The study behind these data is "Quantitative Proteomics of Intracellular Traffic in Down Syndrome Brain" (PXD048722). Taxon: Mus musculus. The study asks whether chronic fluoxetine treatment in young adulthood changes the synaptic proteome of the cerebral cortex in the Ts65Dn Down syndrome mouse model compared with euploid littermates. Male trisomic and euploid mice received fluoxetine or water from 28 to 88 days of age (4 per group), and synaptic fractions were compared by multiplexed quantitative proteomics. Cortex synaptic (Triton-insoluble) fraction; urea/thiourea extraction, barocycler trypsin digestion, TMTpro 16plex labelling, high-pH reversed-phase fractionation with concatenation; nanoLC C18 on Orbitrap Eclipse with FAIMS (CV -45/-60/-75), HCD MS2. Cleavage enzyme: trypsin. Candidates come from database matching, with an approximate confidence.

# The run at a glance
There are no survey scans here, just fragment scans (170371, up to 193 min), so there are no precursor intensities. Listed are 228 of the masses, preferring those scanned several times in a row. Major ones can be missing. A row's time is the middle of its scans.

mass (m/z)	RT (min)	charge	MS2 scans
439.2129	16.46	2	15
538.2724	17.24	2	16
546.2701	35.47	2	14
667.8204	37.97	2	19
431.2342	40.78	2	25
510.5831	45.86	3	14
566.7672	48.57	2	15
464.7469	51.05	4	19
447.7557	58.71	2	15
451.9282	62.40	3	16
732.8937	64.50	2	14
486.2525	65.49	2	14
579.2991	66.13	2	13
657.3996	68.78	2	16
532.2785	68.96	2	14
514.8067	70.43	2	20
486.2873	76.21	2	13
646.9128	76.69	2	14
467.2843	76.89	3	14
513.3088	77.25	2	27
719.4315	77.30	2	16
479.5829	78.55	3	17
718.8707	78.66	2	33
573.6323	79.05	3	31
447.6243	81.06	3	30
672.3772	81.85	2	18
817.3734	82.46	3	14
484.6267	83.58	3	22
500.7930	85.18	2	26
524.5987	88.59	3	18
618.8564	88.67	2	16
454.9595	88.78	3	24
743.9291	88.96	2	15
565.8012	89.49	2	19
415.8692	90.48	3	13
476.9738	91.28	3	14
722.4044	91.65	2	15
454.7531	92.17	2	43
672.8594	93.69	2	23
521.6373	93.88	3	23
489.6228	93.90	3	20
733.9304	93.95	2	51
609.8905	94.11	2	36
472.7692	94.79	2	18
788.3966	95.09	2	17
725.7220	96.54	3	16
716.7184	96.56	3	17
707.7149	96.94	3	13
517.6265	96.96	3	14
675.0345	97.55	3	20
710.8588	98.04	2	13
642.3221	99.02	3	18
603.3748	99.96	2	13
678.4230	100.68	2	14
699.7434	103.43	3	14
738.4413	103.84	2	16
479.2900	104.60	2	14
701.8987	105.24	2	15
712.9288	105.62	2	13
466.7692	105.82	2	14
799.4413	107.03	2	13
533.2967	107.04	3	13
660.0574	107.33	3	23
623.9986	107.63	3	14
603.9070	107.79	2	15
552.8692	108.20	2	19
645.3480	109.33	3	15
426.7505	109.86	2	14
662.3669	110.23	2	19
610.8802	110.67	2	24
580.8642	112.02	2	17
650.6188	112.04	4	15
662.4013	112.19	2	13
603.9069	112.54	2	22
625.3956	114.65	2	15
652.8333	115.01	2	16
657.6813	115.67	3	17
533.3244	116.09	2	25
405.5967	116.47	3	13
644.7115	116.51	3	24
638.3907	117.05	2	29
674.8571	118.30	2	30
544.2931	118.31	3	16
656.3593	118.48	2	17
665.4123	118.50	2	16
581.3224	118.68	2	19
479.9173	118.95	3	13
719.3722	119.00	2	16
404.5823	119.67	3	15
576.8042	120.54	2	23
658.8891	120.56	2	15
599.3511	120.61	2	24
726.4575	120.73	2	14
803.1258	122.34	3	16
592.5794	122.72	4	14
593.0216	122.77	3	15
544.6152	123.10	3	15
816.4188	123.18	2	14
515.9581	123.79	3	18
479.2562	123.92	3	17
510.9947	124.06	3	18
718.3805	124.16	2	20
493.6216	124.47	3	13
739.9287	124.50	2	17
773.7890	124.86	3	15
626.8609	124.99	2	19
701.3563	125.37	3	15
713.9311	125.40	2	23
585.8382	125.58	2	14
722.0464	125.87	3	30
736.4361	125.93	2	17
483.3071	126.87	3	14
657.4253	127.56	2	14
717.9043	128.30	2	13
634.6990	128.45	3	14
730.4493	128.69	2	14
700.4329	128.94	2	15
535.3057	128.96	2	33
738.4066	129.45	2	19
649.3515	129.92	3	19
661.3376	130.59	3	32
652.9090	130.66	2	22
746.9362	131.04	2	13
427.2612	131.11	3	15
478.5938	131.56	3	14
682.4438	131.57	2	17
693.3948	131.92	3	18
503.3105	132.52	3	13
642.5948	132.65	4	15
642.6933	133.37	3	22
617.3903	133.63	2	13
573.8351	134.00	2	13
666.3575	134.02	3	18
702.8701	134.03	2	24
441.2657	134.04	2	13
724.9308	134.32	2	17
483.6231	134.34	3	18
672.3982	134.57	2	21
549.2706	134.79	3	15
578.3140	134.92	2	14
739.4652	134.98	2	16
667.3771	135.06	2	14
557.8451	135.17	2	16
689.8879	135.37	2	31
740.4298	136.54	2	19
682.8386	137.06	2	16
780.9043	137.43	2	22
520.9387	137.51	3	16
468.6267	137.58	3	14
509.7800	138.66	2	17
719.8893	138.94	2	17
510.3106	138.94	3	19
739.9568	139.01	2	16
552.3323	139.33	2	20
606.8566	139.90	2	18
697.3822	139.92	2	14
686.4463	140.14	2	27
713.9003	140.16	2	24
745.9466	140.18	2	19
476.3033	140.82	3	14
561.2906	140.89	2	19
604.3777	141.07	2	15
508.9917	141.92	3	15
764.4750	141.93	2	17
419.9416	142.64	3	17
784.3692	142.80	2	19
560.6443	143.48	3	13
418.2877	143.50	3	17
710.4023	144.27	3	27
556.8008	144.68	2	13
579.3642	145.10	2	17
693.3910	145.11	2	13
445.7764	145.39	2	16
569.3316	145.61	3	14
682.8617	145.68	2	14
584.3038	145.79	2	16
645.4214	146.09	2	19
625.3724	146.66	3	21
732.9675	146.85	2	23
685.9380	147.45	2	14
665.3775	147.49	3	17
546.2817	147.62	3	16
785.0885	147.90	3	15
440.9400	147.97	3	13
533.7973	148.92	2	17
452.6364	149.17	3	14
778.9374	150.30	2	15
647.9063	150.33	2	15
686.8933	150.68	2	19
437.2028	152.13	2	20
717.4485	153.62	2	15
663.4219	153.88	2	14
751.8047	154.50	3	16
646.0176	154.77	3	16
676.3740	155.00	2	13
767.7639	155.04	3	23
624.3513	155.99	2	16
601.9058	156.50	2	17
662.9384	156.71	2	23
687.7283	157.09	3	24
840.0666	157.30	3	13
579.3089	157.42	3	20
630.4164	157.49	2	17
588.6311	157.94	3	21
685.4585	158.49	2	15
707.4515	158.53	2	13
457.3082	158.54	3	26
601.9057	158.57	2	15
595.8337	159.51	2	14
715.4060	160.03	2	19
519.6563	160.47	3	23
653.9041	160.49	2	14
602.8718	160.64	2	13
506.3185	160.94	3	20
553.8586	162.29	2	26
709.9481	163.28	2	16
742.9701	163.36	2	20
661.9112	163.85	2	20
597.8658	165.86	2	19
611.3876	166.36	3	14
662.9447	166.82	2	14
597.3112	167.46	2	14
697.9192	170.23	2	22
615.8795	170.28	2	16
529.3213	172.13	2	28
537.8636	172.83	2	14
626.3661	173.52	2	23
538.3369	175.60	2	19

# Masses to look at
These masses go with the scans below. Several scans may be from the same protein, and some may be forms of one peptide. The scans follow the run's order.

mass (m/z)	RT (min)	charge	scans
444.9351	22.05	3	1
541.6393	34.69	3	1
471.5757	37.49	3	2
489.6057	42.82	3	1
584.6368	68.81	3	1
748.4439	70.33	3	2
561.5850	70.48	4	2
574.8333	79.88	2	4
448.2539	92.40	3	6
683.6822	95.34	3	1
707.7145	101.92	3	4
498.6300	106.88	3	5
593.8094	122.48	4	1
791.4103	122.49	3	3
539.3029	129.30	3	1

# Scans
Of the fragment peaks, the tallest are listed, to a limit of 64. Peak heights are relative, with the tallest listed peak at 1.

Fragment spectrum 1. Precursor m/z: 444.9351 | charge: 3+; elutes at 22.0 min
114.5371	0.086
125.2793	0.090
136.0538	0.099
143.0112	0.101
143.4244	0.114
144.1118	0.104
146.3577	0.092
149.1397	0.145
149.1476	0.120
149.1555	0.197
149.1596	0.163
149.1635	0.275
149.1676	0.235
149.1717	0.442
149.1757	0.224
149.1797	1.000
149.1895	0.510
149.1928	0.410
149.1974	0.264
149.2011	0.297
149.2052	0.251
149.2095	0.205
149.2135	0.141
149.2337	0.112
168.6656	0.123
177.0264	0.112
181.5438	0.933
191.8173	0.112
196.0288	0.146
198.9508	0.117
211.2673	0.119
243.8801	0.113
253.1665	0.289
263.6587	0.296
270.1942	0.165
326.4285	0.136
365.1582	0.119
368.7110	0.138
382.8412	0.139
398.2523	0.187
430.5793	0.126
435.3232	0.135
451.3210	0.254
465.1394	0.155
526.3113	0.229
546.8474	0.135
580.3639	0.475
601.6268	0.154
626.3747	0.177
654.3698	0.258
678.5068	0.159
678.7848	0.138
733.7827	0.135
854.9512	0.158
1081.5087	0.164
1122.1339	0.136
Match: LRQQQVEK[TMTpro], probability 99%
Protein: Ras/Rap GTPase-activating protein SynGAP (Syngap1, F6SEU4)
Peak labels: 451.3210 [y1] | 580.3639 [y2] | 270.1942 [b2] | 398.2523 [b3] | 526.3113 [b4] | 263.6587 [b4++] | 654.3698 [b5] | 253.1665 [b2-NH3] | 368.7110 [b6-NH3++] | 626.3747 [a5]

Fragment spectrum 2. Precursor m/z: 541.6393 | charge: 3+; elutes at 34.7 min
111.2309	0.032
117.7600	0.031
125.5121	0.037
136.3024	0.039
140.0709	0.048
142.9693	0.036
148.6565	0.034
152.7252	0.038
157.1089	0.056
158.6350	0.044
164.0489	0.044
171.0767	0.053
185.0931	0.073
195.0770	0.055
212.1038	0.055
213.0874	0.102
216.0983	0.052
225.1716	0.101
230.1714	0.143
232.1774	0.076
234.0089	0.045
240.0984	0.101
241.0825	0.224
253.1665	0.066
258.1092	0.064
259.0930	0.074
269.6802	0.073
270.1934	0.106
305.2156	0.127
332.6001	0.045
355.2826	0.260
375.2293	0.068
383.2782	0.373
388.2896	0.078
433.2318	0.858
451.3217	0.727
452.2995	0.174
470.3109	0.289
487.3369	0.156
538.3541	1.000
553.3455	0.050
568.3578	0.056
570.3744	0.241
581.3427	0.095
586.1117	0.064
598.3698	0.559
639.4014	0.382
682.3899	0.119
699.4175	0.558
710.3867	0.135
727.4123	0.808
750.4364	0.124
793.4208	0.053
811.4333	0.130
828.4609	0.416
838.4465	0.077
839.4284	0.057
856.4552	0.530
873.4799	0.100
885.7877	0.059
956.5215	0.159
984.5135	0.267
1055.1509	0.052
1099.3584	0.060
Match: RLLSQEEQTSK[TMTpro], probability 99%
Protein: Ras/Rap GTPase-activating protein SynGAP (Syngap1, F6SEU4)
Peak labels: 451.3217 [y1] | 538.3541 [y2] | 269.6802 [y2++] | 639.4014 [y3] | 270.1934 [b2] | 383.2782 [b3] | 470.3109 [b4] | 598.3698 [b5] | 727.4123 [b6] | 856.4552 [b7] | 984.5135 [b8] | 750.4364 [y4-NH3] | 375.2293 [y4-H2O++] | 253.1665 [b2-NH3] | 452.2995 [b4-H2O] | 581.3427 [b5-NH3] | 710.3867 [b6-NH3] | 838.4465 [b7-H2O] | 839.4284 [b7-NH3] | 355.2826 [a3] | 570.3744 [a5] | 699.4175 [a6] | 828.4609 [a7] | 956.5215 [a8] | 216.0983 [internal-SQ] | 240.0984 [internal-QE-H2O] | 241.0825 [internal-EE-H2O] | 258.1092 [internal-QE] | 259.0930 [internal-EE] | 305.2156 [cleaved tag]

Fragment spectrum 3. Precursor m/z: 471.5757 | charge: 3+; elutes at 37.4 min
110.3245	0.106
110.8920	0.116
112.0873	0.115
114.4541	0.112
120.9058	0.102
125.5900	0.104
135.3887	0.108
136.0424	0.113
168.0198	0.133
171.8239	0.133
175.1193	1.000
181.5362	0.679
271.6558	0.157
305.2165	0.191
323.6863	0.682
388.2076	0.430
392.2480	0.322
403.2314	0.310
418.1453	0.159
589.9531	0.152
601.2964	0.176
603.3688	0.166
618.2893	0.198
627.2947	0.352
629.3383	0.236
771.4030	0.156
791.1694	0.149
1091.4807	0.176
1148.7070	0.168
Match: [TMTpro]-SMDESRLDR, probability 85%
Protein: Ras/Rap GTPase-activating protein SynGAP (Syngap1, F6SEU4)
Peak labels: 175.1193 [y1] | 403.2314 [y3] | 323.6863 [y5++] | 388.2076 [y6++] | 392.2480 [b1] | 271.6558 [y4-NH3++] | 629.3383 [y5-NH3] | 112.0873 [imm R-NH3] | 305.2165 [cleaved tag]

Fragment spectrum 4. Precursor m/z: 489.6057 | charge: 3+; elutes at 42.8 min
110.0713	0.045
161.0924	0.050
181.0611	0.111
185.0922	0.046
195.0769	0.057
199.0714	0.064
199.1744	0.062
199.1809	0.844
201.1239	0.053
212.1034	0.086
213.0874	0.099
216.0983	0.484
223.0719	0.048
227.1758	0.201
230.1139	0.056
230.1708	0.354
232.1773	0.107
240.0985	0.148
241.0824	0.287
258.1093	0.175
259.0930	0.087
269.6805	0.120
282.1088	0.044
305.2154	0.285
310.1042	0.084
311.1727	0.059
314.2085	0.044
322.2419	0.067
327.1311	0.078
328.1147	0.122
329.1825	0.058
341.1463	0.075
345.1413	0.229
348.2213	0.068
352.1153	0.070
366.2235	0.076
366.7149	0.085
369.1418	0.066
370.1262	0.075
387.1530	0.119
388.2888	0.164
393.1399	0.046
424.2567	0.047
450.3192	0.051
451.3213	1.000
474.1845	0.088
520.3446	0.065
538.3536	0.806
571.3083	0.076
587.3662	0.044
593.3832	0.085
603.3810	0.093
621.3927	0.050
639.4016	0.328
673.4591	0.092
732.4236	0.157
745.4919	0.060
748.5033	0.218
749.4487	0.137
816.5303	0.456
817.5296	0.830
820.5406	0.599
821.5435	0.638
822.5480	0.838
Against scan 2, this peptide measures about 156.10 Da lighter. Shared peaks include that scan's y1, y2, y2++ and y3. Shifted by that mass: scan 2's b3 to 227.1758 (b2 here), b4 to 314.2085 (b3 here), b6 to 571.3083 (b5 here).
Match: LLSQEEQTSK[TMTpro], probability 99%
Protein: Ras/Rap GTPase-activating protein SynGAP (Syngap1, F6SEU4)
Peak labels: 451.3213 [y1] | 538.3536 [y2] | 269.6805 [y2++] | 639.4016 [y3] | 227.1758 [b2] | 314.2085 [b3] | 571.3083 [b5] | 520.3446 [y2-H2O] | 621.3927 [y3-H2O] | 749.4487 [y4-H2O] | 424.2567 [b4-H2O] | 199.1809 [a2] | 311.1727 [internal-LSQ-H2O] | 327.1311 [internal-SQE-H2O] | 329.1825 [internal-LSQ] | 345.1413 [internal-SQE] | 369.1418 [internal-QEE-H2O] | 387.1530 [internal-QEE] | 474.1845 [internal-SQEE] | 305.2154 [cleaved tag]

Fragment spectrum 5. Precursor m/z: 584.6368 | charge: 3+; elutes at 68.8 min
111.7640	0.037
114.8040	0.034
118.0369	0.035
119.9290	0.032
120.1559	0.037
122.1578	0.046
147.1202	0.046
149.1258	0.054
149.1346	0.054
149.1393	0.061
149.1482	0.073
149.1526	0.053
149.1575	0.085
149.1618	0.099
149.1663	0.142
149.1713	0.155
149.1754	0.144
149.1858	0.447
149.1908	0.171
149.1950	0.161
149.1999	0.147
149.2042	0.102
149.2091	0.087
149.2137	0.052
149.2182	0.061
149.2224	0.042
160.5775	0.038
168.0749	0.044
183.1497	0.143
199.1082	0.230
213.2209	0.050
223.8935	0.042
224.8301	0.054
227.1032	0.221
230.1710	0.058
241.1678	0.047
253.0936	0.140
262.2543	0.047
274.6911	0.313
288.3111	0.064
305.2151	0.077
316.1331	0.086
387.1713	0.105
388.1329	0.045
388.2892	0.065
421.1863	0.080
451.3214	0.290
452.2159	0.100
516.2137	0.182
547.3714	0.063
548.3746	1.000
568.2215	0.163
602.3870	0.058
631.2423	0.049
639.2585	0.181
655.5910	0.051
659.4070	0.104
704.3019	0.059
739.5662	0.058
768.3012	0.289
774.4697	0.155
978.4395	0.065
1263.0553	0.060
Match: DHPAM[Oxidation]AEPLPEPK[TMTpro], probability 99%
Protein: Ras/Rap GTPase-activating protein SynGAP (Syngap1, F6SEU4)
Peak labels: 451.3214 [y1] | 548.3746 [y2] | 274.6911 [y2++] | 774.4697 [y4] | 253.0936 [b2] | 421.1863 [b4] | 568.2215 [b5] | 639.2585 [b6] | 768.3012 [b7] | 978.4395 [b9] | 659.4070 [y3-H2O] | 704.3019 [b7-CH4SO] | 316.1331 [internal-PAM[Oxidation]] | 387.1713 [internal-PAM[Oxidation]A] | 516.2137 [internal-PAM[Oxidation]AE] | 305.2151 [cleaved tag]

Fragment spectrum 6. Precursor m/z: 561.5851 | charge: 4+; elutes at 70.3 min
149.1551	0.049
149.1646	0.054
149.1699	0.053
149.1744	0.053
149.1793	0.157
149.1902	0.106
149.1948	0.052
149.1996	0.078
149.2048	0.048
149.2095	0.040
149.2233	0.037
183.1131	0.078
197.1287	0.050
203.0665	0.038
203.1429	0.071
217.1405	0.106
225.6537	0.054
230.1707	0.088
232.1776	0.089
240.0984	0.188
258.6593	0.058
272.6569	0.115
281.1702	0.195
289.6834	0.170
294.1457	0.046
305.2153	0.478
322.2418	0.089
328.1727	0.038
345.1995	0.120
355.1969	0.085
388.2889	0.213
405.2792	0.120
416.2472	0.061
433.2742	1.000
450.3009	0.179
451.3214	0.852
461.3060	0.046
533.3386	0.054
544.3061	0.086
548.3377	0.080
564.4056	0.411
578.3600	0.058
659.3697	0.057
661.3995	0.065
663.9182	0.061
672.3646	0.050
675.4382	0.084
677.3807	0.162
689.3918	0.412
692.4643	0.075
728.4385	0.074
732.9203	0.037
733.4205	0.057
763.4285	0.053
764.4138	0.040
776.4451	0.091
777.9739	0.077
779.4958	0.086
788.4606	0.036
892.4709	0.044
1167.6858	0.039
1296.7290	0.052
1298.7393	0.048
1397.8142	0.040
Match: [TMTpro]-QQQVEK[TMTpro]DSQIK[TMTpro], probability 99%
Protein: Ras/Rap GTPase-activating protein SynGAP (Syngap1, F6SEU4)
Peak labels: 451.3214 [y1] | 564.4056 [y2] | 692.4643 [y3] | 779.4958 [y4] | 663.9182 [y6++] | 728.4385 [y7++] | 777.9739 [y8++] | 433.2742 [b1] | 689.3918 [b3] | 788.4606 [b4] | 732.9203 [b7++] | 675.4382 [y3-NH3] | 544.3061 [b2-NH3] | 672.3646 [b3-NH3] | 405.2792 [a1] | 533.3386 [a2] | 661.3995 [a3] | 203.0665 [internal-DS] | 548.3377 [internal-K[TMTpro]D] | 659.3697 [internal-EK[TMTpro]D-H2O] | 677.3807 [internal-EK[TMTpro]D] | 763.4285 [internal-K[TMTpro]DSQ] | 764.4138 [internal-EK[TMTpro]DS] | 776.4451 [internal-VEK[TMTpro]D] | 305.2153 [cleaved tag] | 733.4205 [b7++ M+1]

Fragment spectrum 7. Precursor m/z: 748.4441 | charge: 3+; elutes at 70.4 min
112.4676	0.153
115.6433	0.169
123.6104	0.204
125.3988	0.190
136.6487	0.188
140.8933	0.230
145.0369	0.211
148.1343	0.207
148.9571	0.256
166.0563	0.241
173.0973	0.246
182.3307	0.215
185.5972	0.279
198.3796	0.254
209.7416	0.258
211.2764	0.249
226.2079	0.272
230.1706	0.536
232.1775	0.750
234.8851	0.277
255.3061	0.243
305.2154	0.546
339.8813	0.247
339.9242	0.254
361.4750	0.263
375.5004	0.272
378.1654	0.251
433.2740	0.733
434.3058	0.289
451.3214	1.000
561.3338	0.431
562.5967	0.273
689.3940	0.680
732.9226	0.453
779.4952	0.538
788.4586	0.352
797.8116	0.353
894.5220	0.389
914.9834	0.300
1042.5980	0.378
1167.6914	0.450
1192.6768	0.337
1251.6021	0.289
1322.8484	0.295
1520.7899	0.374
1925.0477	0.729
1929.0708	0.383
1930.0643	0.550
The same neutral mass as scan 6, in a different charge state and at about the same time. The peaks in common include that scan's b1, b3, b4, b7++, y1 and y4.
Match: [TMTpro]-QQQVEK[TMTpro]DSQIK[TMTpro], probability 99%
Protein: Ras/Rap GTPase-activating protein SynGAP (Syngap1, F6SEU4)
Peak labels: 451.3214 [y1] | 779.4952 [y4] | 894.5220 [y5] | 433.2740 [b1] | 561.3338 [b2] | 689.3940 [b3] | 788.4586 [b4] | 732.9226 [b7++] | 305.2154 [cleaved tag]

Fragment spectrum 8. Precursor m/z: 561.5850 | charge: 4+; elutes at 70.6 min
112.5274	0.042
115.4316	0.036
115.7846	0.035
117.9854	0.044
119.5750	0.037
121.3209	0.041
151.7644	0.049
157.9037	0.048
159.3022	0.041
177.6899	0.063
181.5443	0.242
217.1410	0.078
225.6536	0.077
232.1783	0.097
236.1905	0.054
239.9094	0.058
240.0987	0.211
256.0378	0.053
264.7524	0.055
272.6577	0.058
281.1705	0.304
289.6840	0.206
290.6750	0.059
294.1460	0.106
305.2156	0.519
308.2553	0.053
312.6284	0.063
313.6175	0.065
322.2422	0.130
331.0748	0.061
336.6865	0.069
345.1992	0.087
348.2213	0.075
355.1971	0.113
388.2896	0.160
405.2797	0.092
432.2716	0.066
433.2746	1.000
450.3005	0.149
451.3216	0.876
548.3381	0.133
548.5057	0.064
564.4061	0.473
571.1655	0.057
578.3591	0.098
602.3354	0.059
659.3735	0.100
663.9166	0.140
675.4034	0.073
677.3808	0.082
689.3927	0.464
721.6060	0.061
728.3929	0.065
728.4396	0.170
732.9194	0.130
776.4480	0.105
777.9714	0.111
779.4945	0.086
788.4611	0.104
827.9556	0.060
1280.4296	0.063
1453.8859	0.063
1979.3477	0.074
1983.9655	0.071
Same precursor as scan 6 and at about the same time. Recurring here: scan 6's b4, b7++, y1, y2, y4, y6++, y7++ and y8++.
Match: [TMTpro]-QQQVEK[TMTpro]DSQIK[TMTpro], probability 99%
Protein: Ras/Rap GTPase-activating protein SynGAP (Syngap1, F6SEU4)
Peak labels: 451.3216 [y1] | 564.4061 [y2] | 779.4945 [y4] | 663.9166 [y6++] | 728.4396 [y7++] | 777.9714 [y8++] | 433.2746 [b1] | 689.3927 [b3] | 788.4611 [b4] | 675.4034 [b6++] | 732.9194 [b7++] | 405.2797 [a1] | 548.3381 [internal-K[TMTpro]D] | 659.3735 [internal-EK[TMTpro]D-H2O] | 677.3808 [internal-EK[TMTpro]D] | 776.4480 [internal-VEK[TMTpro]D] | 305.2156 [cleaved tag]

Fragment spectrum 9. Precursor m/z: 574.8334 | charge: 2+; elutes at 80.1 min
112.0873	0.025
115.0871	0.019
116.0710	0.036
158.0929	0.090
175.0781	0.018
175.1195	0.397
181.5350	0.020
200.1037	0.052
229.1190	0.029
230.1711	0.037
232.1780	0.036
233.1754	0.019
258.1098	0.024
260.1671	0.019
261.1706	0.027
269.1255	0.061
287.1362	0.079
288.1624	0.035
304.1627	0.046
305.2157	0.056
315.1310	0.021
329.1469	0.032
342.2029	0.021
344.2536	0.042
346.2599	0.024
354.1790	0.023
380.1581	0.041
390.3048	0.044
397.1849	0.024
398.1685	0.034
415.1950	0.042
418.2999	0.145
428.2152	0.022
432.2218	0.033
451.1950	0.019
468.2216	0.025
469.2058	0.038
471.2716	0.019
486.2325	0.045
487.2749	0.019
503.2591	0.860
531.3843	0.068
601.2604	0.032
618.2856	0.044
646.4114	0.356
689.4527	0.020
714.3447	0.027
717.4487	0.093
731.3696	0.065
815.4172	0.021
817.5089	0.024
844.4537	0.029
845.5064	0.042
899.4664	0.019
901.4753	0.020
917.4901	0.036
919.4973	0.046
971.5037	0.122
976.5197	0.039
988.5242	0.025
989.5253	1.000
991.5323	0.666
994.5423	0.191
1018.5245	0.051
Match: [TMTpro]-LLDAQER, probability 99%
Protein: Ras/Rap GTPase-activating protein SynGAP (Syngap1, F6SEU4)
Peak labels: 175.1195 [y1] | 304.1627 [y2] | 432.2218 [y3] | 503.2591 [y4] | 618.2856 [y5] | 731.3696 [y6] | 418.2999 [b1] | 531.3843 [b2] | 646.4114 [b3] | 717.4487 [b4] | 845.5064 [b5] | 158.0929 [y1-NH3] | 287.1362 [y2-NH3] | 415.1950 [y3-NH3] | 486.2325 [y4-NH3] | 601.2604 [y5-NH3] | 714.3447 [y6-NH3] | 390.3048 [a1] | 689.4527 [a4] | 817.5089 [a5] | 200.1037 [internal-AQ] | 229.1190 [internal-LD] | 258.1098 [internal-QE] | 315.1310 [internal-DAQ] | 329.1469 [internal-AQE] | 428.2152 [internal-LDAQ] | 112.0873 [imm R-NH3] | 305.2157 [cleaved tag]

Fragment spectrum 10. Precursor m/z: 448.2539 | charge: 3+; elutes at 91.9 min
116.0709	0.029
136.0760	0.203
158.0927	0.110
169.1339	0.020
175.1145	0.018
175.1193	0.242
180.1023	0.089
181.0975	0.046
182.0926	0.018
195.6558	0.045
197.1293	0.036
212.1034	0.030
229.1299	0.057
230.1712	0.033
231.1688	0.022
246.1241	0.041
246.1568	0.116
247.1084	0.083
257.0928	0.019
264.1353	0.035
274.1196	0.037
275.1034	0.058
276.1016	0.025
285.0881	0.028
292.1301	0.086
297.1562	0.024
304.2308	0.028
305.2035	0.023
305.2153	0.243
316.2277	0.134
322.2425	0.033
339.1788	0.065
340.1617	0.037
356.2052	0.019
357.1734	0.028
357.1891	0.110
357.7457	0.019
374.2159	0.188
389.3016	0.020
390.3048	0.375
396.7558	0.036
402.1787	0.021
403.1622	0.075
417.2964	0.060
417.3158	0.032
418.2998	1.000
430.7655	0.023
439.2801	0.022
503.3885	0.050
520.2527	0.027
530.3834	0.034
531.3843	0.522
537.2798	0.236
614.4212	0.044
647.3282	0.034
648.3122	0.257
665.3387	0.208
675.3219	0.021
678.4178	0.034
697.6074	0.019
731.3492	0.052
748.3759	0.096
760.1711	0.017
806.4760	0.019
Match: [TMTpro]-ILM[Oxidation]QYQAR, probability 99%
Protein: Ras/Rap GTPase-activating protein SynGAP (Syngap1, F6SEU4)
Peak labels: 175.1193 [y1] | 246.1568 [y2] | 374.2159 [y3] | 537.2798 [y4] | 665.3387 [y5] | 418.2998 [b1] | 531.3843 [b2] | 678.4178 [b3] | 806.4760 [b4] | 158.0927 [y1-NH3] | 229.1299 [y2-NH3] | 356.2052 [y3-H2O] | 357.1891 [y3-NH3] | 520.2527 [y4-NH3] | 648.3122 [y5-NH3] | 748.3759 [y6-CH4SO] | 614.4212 [b3-CH4SO] | 390.3048 [a1] | 503.3885 [a2] | 264.1353 [internal-QY-CO] | 276.1016 [internal-M[Oxidation]Q] | 292.1301 [internal-QY] | 136.0760 [imm Y] | 305.2153 [cleaved tag]

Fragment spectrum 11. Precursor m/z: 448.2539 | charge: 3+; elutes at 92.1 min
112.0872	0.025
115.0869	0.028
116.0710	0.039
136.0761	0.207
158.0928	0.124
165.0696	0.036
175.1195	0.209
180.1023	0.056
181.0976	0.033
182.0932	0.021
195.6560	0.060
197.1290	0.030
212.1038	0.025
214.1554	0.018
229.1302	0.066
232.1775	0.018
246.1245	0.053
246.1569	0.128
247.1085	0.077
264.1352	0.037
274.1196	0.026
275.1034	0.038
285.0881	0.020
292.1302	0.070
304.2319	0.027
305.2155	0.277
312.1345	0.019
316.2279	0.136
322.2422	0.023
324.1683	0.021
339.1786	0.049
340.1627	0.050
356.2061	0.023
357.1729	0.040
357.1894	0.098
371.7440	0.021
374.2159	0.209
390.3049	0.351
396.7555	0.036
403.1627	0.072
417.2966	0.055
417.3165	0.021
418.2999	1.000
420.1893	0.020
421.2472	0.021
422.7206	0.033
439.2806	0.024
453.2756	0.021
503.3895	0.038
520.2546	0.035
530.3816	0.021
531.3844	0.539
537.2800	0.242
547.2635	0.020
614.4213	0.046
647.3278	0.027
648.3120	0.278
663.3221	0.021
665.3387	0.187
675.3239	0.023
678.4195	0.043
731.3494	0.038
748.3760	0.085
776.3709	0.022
Same precursor as scan 10 and at about the same time. Shared peaks include scan 10's b1, b2, b3, y1, y2, y3, y4 and y5.
Match: [TMTpro]-ILM[Oxidation]QYQAR, probability 99%
Protein: Ras/Rap GTPase-activating protein SynGAP (Syngap1, F6SEU4)
Peak labels: 175.1195 [y1] | 246.1569 [y2] | 374.2159 [y3] | 537.2800 [y4] | 665.3387 [y5] | 418.2999 [b1] | 531.3844 [b2] | 678.4195 [b3] | 158.0928 [y1-NH3] | 229.1302 [y2-NH3] | 356.2061 [y3-H2O] | 357.1894 [y3-NH3] | 520.2546 [y4-NH3] | 648.3120 [y5-NH3] | 748.3760 [y6-CH4SO] | 614.4213 [b3-CH4SO] | 390.3049 [a1] | 503.3895 [a2] | 264.1352 [internal-QY-CO] | 292.1302 [internal-QY] | 420.1893 [internal-QYQ] | 112.0872 [imm R-NH3] | 136.0761 [imm Y] | 305.2155 [cleaved tag]

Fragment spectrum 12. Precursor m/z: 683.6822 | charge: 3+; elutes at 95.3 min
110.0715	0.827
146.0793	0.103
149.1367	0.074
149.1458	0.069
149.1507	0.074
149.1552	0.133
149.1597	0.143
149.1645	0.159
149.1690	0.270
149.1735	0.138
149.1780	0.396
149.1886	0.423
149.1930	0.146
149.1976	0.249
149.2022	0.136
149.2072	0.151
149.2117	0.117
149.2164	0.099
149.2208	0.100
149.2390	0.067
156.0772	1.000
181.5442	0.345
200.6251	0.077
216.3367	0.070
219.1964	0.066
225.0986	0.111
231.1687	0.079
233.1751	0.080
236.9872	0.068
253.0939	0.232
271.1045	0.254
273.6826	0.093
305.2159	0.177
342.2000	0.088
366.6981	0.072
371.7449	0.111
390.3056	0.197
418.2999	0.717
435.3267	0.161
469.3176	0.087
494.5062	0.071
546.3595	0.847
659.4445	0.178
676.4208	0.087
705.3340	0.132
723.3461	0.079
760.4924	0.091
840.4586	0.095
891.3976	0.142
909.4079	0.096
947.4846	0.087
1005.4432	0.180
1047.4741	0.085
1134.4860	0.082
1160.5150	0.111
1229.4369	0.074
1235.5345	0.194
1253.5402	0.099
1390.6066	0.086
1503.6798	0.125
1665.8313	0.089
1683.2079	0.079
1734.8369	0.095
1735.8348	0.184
Match: [TMTpro]-LQITENGEFRNTADH, probability 99%
Protein: Ras/Rap GTPase-activating protein SynGAP (Syngap1, F6SEU4)
Peak labels: 156.0772 [y1] | 271.1045 [y2] | 1160.5150 [y10] | 1390.6066 [y12] | 1503.6798 [y13] | 418.2999 [b1] | 546.3595 [b2] | 659.4445 [b3] | 760.4924 [b4] | 947.4846 [b14++] | 253.0939 [y2-H2O] | 390.3056 [a1] | 110.0715 [imm H] | 305.2159 [cleaved tag]

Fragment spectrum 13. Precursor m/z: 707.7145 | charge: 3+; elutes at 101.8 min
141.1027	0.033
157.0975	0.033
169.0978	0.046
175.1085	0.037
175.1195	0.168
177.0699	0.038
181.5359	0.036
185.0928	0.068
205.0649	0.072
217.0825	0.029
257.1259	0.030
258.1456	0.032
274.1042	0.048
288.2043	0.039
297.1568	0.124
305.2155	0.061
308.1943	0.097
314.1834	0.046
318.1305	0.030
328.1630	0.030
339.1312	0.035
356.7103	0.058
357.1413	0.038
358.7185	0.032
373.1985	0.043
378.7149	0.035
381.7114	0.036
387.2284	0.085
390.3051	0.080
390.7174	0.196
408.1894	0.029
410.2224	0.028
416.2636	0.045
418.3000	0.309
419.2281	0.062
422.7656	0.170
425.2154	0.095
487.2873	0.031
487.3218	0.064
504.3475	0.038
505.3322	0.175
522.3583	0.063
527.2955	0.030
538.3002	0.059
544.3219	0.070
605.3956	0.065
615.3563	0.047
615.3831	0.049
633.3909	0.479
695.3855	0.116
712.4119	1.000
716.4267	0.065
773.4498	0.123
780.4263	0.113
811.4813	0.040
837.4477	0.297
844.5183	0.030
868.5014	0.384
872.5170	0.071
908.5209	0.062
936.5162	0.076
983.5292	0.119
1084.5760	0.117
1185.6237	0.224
Match: [TMTpro]-LSQM[Oxidation]GVTTDGVPAQQLR, probability 99%
Protein: Ras/Rap GTPase-activating protein SynGAP (Syngap1, F6SEU4)
Peak labels: 175.1195 [y1] | 288.2043 [y2] | 416.2636 [y3] | 544.3219 [y4] | 615.3563 [y5] | 712.4119 [y6] | 356.7103 [y6++] | 811.4813 [y7] | 868.5014 [y8] | 983.5292 [y9] | 1084.5760 [y10] | 1185.6237 [y11] | 418.3000 [b1] | 505.3322 [b2] | 633.3909 [b3] | 780.4263 [b4] | 837.4477 [b5] | 936.5162 [b6] | 527.2955 [y4-NH3] | 695.3855 [y6-NH3] | 487.3218 [b2-H2O] | 615.3831 [b3-H2O] | 716.4267 [b4-CH4SO] | 773.4498 [b5-CH4SO] | 872.5170 [b6-CH4SO] | 390.3051 [a1] | 605.3956 [a3] | 908.5209 [a6] | 141.1027 [internal-PA-CO] | 157.0975 [internal-GV] | 169.0978 [internal-PA] | 177.0699 [internal-M[Oxidation]G-CO] | 205.0649 [internal-M[Oxidation]G] | 217.0825 [internal-TD] | 257.1259 [internal-QQ] | 258.1456 [internal-GVT] | 274.1042 [internal-TDG] | 297.1568 [internal-PAQ] | 318.1305 [internal-TTD] | 328.1630 [internal-AQQ] | 425.2154 [internal-PAQQ] | 538.3002 [internal-PAQQL] | 305.2155 [cleaved tag]

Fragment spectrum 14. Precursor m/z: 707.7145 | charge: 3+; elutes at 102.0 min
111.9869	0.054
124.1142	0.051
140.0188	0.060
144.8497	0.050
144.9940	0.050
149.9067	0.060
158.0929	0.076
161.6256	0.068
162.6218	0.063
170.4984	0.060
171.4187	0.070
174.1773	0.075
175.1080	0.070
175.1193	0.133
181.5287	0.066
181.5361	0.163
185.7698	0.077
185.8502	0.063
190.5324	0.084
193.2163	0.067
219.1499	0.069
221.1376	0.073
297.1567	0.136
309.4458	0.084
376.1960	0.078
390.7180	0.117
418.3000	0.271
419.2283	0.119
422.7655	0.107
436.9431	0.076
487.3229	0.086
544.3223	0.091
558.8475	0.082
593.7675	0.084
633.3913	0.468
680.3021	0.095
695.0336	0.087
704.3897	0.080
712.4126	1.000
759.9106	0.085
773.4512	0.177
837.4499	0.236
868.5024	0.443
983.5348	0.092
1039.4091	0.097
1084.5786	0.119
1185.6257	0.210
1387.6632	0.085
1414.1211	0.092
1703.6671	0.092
Same precursor as scan 13 and at about the same time. Recurring here: scan 13's b5, y1, y4, y6, y8, y9, y10 and y11.
Match: [TMTpro]-LSQM[Oxidation]GVTTDGVPAQQLR, probability 99%
Protein: Ras/Rap GTPase-activating protein SynGAP (Syngap1, F6SEU4)
Peak labels: 175.1193 [y1] | 544.3223 [y4] | 712.4126 [y6] | 868.5024 [y8] | 983.5348 [y9] | 1084.5786 [y10] | 1185.6257 [y11] | 418.3000 [b1] | 633.3913 [b3] | 837.4499 [b5] | 158.0929 [y1-NH3] | 487.3229 [b2-H2O] | 773.4512 [b5-CH4SO] | 297.1567 [internal-PAQ]

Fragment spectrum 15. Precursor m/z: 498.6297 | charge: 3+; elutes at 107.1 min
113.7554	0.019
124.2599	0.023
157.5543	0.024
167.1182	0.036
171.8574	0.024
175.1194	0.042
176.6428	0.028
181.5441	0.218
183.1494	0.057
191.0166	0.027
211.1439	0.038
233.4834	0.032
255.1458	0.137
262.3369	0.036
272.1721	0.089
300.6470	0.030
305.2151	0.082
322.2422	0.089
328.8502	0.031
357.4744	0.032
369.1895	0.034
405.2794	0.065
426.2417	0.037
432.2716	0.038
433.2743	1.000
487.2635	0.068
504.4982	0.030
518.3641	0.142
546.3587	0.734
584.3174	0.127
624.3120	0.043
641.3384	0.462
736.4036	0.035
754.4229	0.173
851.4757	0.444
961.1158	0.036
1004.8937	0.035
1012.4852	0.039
Match: [TMTpro]-QLPPLGPTNPR, probability 99%
Protein: Ras/Rap GTPase-activating protein SynGAP (Syngap1, F6SEU4)
Peak labels: 175.1194 [y1] | 272.1721 [y2] | 487.2635 [y4] | 584.3174 [y5] | 641.3384 [y6] | 754.4229 [y7] | 851.4757 [y8] | 426.2417 [y8++] | 433.2743 [b1] | 546.3587 [b2] | 255.1458 [y2-NH3] | 369.1895 [y3-NH3] | 624.3120 [y6-NH3] | 405.2794 [a1] | 518.3641 [a2] | 183.1494 [internal-LP-CO] | 211.1439 [internal-LP] | 305.2151 [cleaved tag]

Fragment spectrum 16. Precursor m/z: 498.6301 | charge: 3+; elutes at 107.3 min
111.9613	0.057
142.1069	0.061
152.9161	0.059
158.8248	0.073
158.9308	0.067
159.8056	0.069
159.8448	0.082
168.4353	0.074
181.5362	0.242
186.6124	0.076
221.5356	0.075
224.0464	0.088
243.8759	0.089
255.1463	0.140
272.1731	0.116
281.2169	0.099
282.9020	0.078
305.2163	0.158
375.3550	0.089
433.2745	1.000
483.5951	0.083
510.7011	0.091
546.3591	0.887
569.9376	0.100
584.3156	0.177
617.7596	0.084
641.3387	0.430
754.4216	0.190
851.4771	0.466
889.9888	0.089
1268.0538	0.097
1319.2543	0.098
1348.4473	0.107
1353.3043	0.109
Same precursor as scan 15 and at about the same time. The peaks in common include that scan's b1, b2, y2, y5, y6, y7 and y8.
Match: [TMTpro]-QLPPLGPTNPR, probability 99%
Protein: Ras/Rap GTPase-activating protein SynGAP (Syngap1, F6SEU4)
Peak labels: 272.1731 [y2] | 584.3156 [y5] | 641.3387 [y6] | 754.4216 [y7] | 851.4771 [y8] | 433.2745 [b1] | 546.3591 [b2] | 255.1463 [y2-NH3] | 305.2163 [cleaved tag]

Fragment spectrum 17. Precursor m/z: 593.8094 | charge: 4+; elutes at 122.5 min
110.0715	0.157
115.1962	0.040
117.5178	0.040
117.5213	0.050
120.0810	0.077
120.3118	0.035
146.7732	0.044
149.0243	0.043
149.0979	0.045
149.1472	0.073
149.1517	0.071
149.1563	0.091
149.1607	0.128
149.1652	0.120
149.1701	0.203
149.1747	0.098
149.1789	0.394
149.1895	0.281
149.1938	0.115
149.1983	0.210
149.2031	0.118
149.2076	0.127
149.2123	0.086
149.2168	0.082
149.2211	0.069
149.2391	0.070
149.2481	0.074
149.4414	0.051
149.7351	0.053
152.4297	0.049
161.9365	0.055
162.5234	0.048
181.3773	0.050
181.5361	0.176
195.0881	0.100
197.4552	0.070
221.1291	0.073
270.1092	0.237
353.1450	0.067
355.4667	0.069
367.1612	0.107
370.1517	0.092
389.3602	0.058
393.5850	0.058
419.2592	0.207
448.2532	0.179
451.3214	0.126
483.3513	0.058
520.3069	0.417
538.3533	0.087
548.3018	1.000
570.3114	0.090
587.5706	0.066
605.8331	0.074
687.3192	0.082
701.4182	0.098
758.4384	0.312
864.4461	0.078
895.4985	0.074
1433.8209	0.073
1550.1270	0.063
Match: [TMTpro]-GGEPPGDTFAPFHGYSK[TMTpro], probability 99%
Protein: Ras/Rap GTPase-activating protein SynGAP (Syngap1, F6SEU4)
Peak labels: 451.3214 [y1] | 538.3533 [y2] | 701.4182 [y3] | 758.4384 [y4] | 895.4985 [y5] | 448.2532 [y5++] | 570.3114 [y7++] | 605.8331 [y8++] | 864.4461 [y13++] | 419.2592 [b2] | 548.3018 [b3] | 520.3069 [a3] | 270.1092 [internal-PGD] | 367.1612 [internal-PPGD] | 110.0715 [imm H] | 120.0810 [imm F]

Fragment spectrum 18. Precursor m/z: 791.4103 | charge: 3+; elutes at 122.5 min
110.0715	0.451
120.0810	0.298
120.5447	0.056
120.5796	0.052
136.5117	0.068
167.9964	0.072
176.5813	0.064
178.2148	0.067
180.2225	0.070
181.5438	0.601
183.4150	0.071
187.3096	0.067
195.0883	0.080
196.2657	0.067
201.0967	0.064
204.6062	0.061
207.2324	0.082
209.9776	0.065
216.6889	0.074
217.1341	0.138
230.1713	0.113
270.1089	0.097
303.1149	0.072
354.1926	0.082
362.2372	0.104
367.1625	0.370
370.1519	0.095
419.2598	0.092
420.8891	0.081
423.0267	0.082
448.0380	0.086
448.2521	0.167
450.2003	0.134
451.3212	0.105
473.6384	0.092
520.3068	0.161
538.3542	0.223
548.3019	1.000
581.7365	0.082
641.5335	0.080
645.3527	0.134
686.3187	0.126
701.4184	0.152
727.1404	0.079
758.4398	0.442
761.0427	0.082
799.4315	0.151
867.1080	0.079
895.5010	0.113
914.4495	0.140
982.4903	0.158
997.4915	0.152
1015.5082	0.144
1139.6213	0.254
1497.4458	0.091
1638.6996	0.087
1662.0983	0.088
Same neutral mass as scan 17, in a different charge state and at about the same time. The peaks in common include scan 17's b2, b3, y1, y2, y3, y4, y5 and y5++.
Match: [TMTpro]-GGEPPGDTFAPFHGYSK[TMTpro], probability 99%
Protein: Ras/Rap GTPase-activating protein SynGAP (Syngap1, F6SEU4)
Peak labels: 451.3212 [y1] | 538.3542 [y2] | 701.4184 [y3] | 758.4398 [y4] | 895.5010 [y5] | 448.2521 [y5++] | 1139.6213 [y7] | 362.2372 [b1] | 419.2598 [b2] | 548.3019 [b3] | 645.3527 [b4] | 799.4315 [b6] | 914.4495 [b7] | 1015.5082 [b8] | 997.4915 [b8-H2O] | 520.3068 [a3] | 195.0883 [internal-HG] | 270.1089 [internal-PGD] | 367.1625 [internal-PPGD] | 110.0715 [imm H] | 120.0810 [imm F]

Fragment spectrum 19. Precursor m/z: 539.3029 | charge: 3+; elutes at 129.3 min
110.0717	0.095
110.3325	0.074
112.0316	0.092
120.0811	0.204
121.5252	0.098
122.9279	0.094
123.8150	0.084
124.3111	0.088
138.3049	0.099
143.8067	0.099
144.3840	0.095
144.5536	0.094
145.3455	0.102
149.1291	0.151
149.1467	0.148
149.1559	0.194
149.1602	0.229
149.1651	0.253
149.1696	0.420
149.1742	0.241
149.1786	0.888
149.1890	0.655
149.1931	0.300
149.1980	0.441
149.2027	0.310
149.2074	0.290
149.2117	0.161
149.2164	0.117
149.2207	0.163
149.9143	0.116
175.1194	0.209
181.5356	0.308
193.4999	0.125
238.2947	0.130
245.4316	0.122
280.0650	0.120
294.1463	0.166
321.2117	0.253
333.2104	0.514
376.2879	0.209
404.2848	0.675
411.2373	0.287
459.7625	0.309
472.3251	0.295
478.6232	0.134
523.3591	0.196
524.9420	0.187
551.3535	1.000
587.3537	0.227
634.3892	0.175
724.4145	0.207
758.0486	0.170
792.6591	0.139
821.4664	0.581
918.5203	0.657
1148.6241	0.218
Match: [TMTpro]-VFM[Oxidation]PPHDLLAR, probability 99%
Protein: RasGEF domain family, member 1A (Rasgef1a, A0A0N4SVR5)
Peak labels: 175.1194 [y1] | 472.3251 [y4] | 587.3537 [y5] | 724.4145 [y6] | 821.4664 [y7] | 411.2373 [y7++] | 918.5203 [y8] | 459.7625 [y8++] | 404.2848 [b1] | 551.3535 [b2] | 1148.6241 [y10-CH4SO] | 634.3892 [b3-CH4SO] | 376.2879 [a1] | 523.3591 [a2] | 110.0717 [imm H] | 120.0811 [imm F]

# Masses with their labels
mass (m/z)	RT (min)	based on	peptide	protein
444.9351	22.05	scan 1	LRQQQVEK[TMTpro]	Syngap1
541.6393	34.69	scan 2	RLLSQEEQTSK[TMTpro]	Syngap1
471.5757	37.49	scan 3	[TMTpro]-SMDESRLDR	Syngap1
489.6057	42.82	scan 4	LLSQEEQTSK[TMTpro]	Syngap1
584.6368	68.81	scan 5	DHPAM[Oxidation]AEPLPEPK[TMTpro]	Syngap1
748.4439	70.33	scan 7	[TMTpro]-QQQVEK[TMTpro]DSQIK[TMTpro]	Syngap1
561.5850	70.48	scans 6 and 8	[TMTpro]-QQQVEK[TMTpro]DSQIK[TMTpro]	Syngap1
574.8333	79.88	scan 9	[TMTpro]-LLDAQER	Syngap1
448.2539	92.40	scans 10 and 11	[TMTpro]-ILM[Oxidation]QYQAR	Syngap1
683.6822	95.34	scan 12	[TMTpro]-LQITENGEFRNTADH	Syngap1
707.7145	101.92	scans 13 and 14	[TMTpro]-LSQM[Oxidation]GVTTDGVPAQQLR	Syngap1
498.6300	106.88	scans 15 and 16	[TMTpro]-QLPPLGPTNPR	Syngap1
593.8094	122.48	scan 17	[TMTpro]-GGEPPGDTFAPFHGYSK[TMTpro]	Syngap1
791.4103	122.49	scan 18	[TMTpro]-GGEPPGDTFAPFHGYSK[TMTpro]	Syngap1
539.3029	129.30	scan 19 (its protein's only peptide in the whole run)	[TMTpro]-VFM[Oxidation]PPHDLLAR	Rasgef1a (rests on one peptide)

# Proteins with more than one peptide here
- Scans 1, 2, 3, 4, 5, 6, 7, 8, 9, 10, 11, 12, 13, 14, 15, 16, 17 and 18: 12 peptides of Ras/Rap GTPase-activating protein SynGAP (Syngap1, F6SEU4). These scans cover residues 906-922, 968-984, 1183-1191, 1219-1237, 1245-1257, 1273-1285, 1288-1305 and 1326-1340 of its 1340 residues.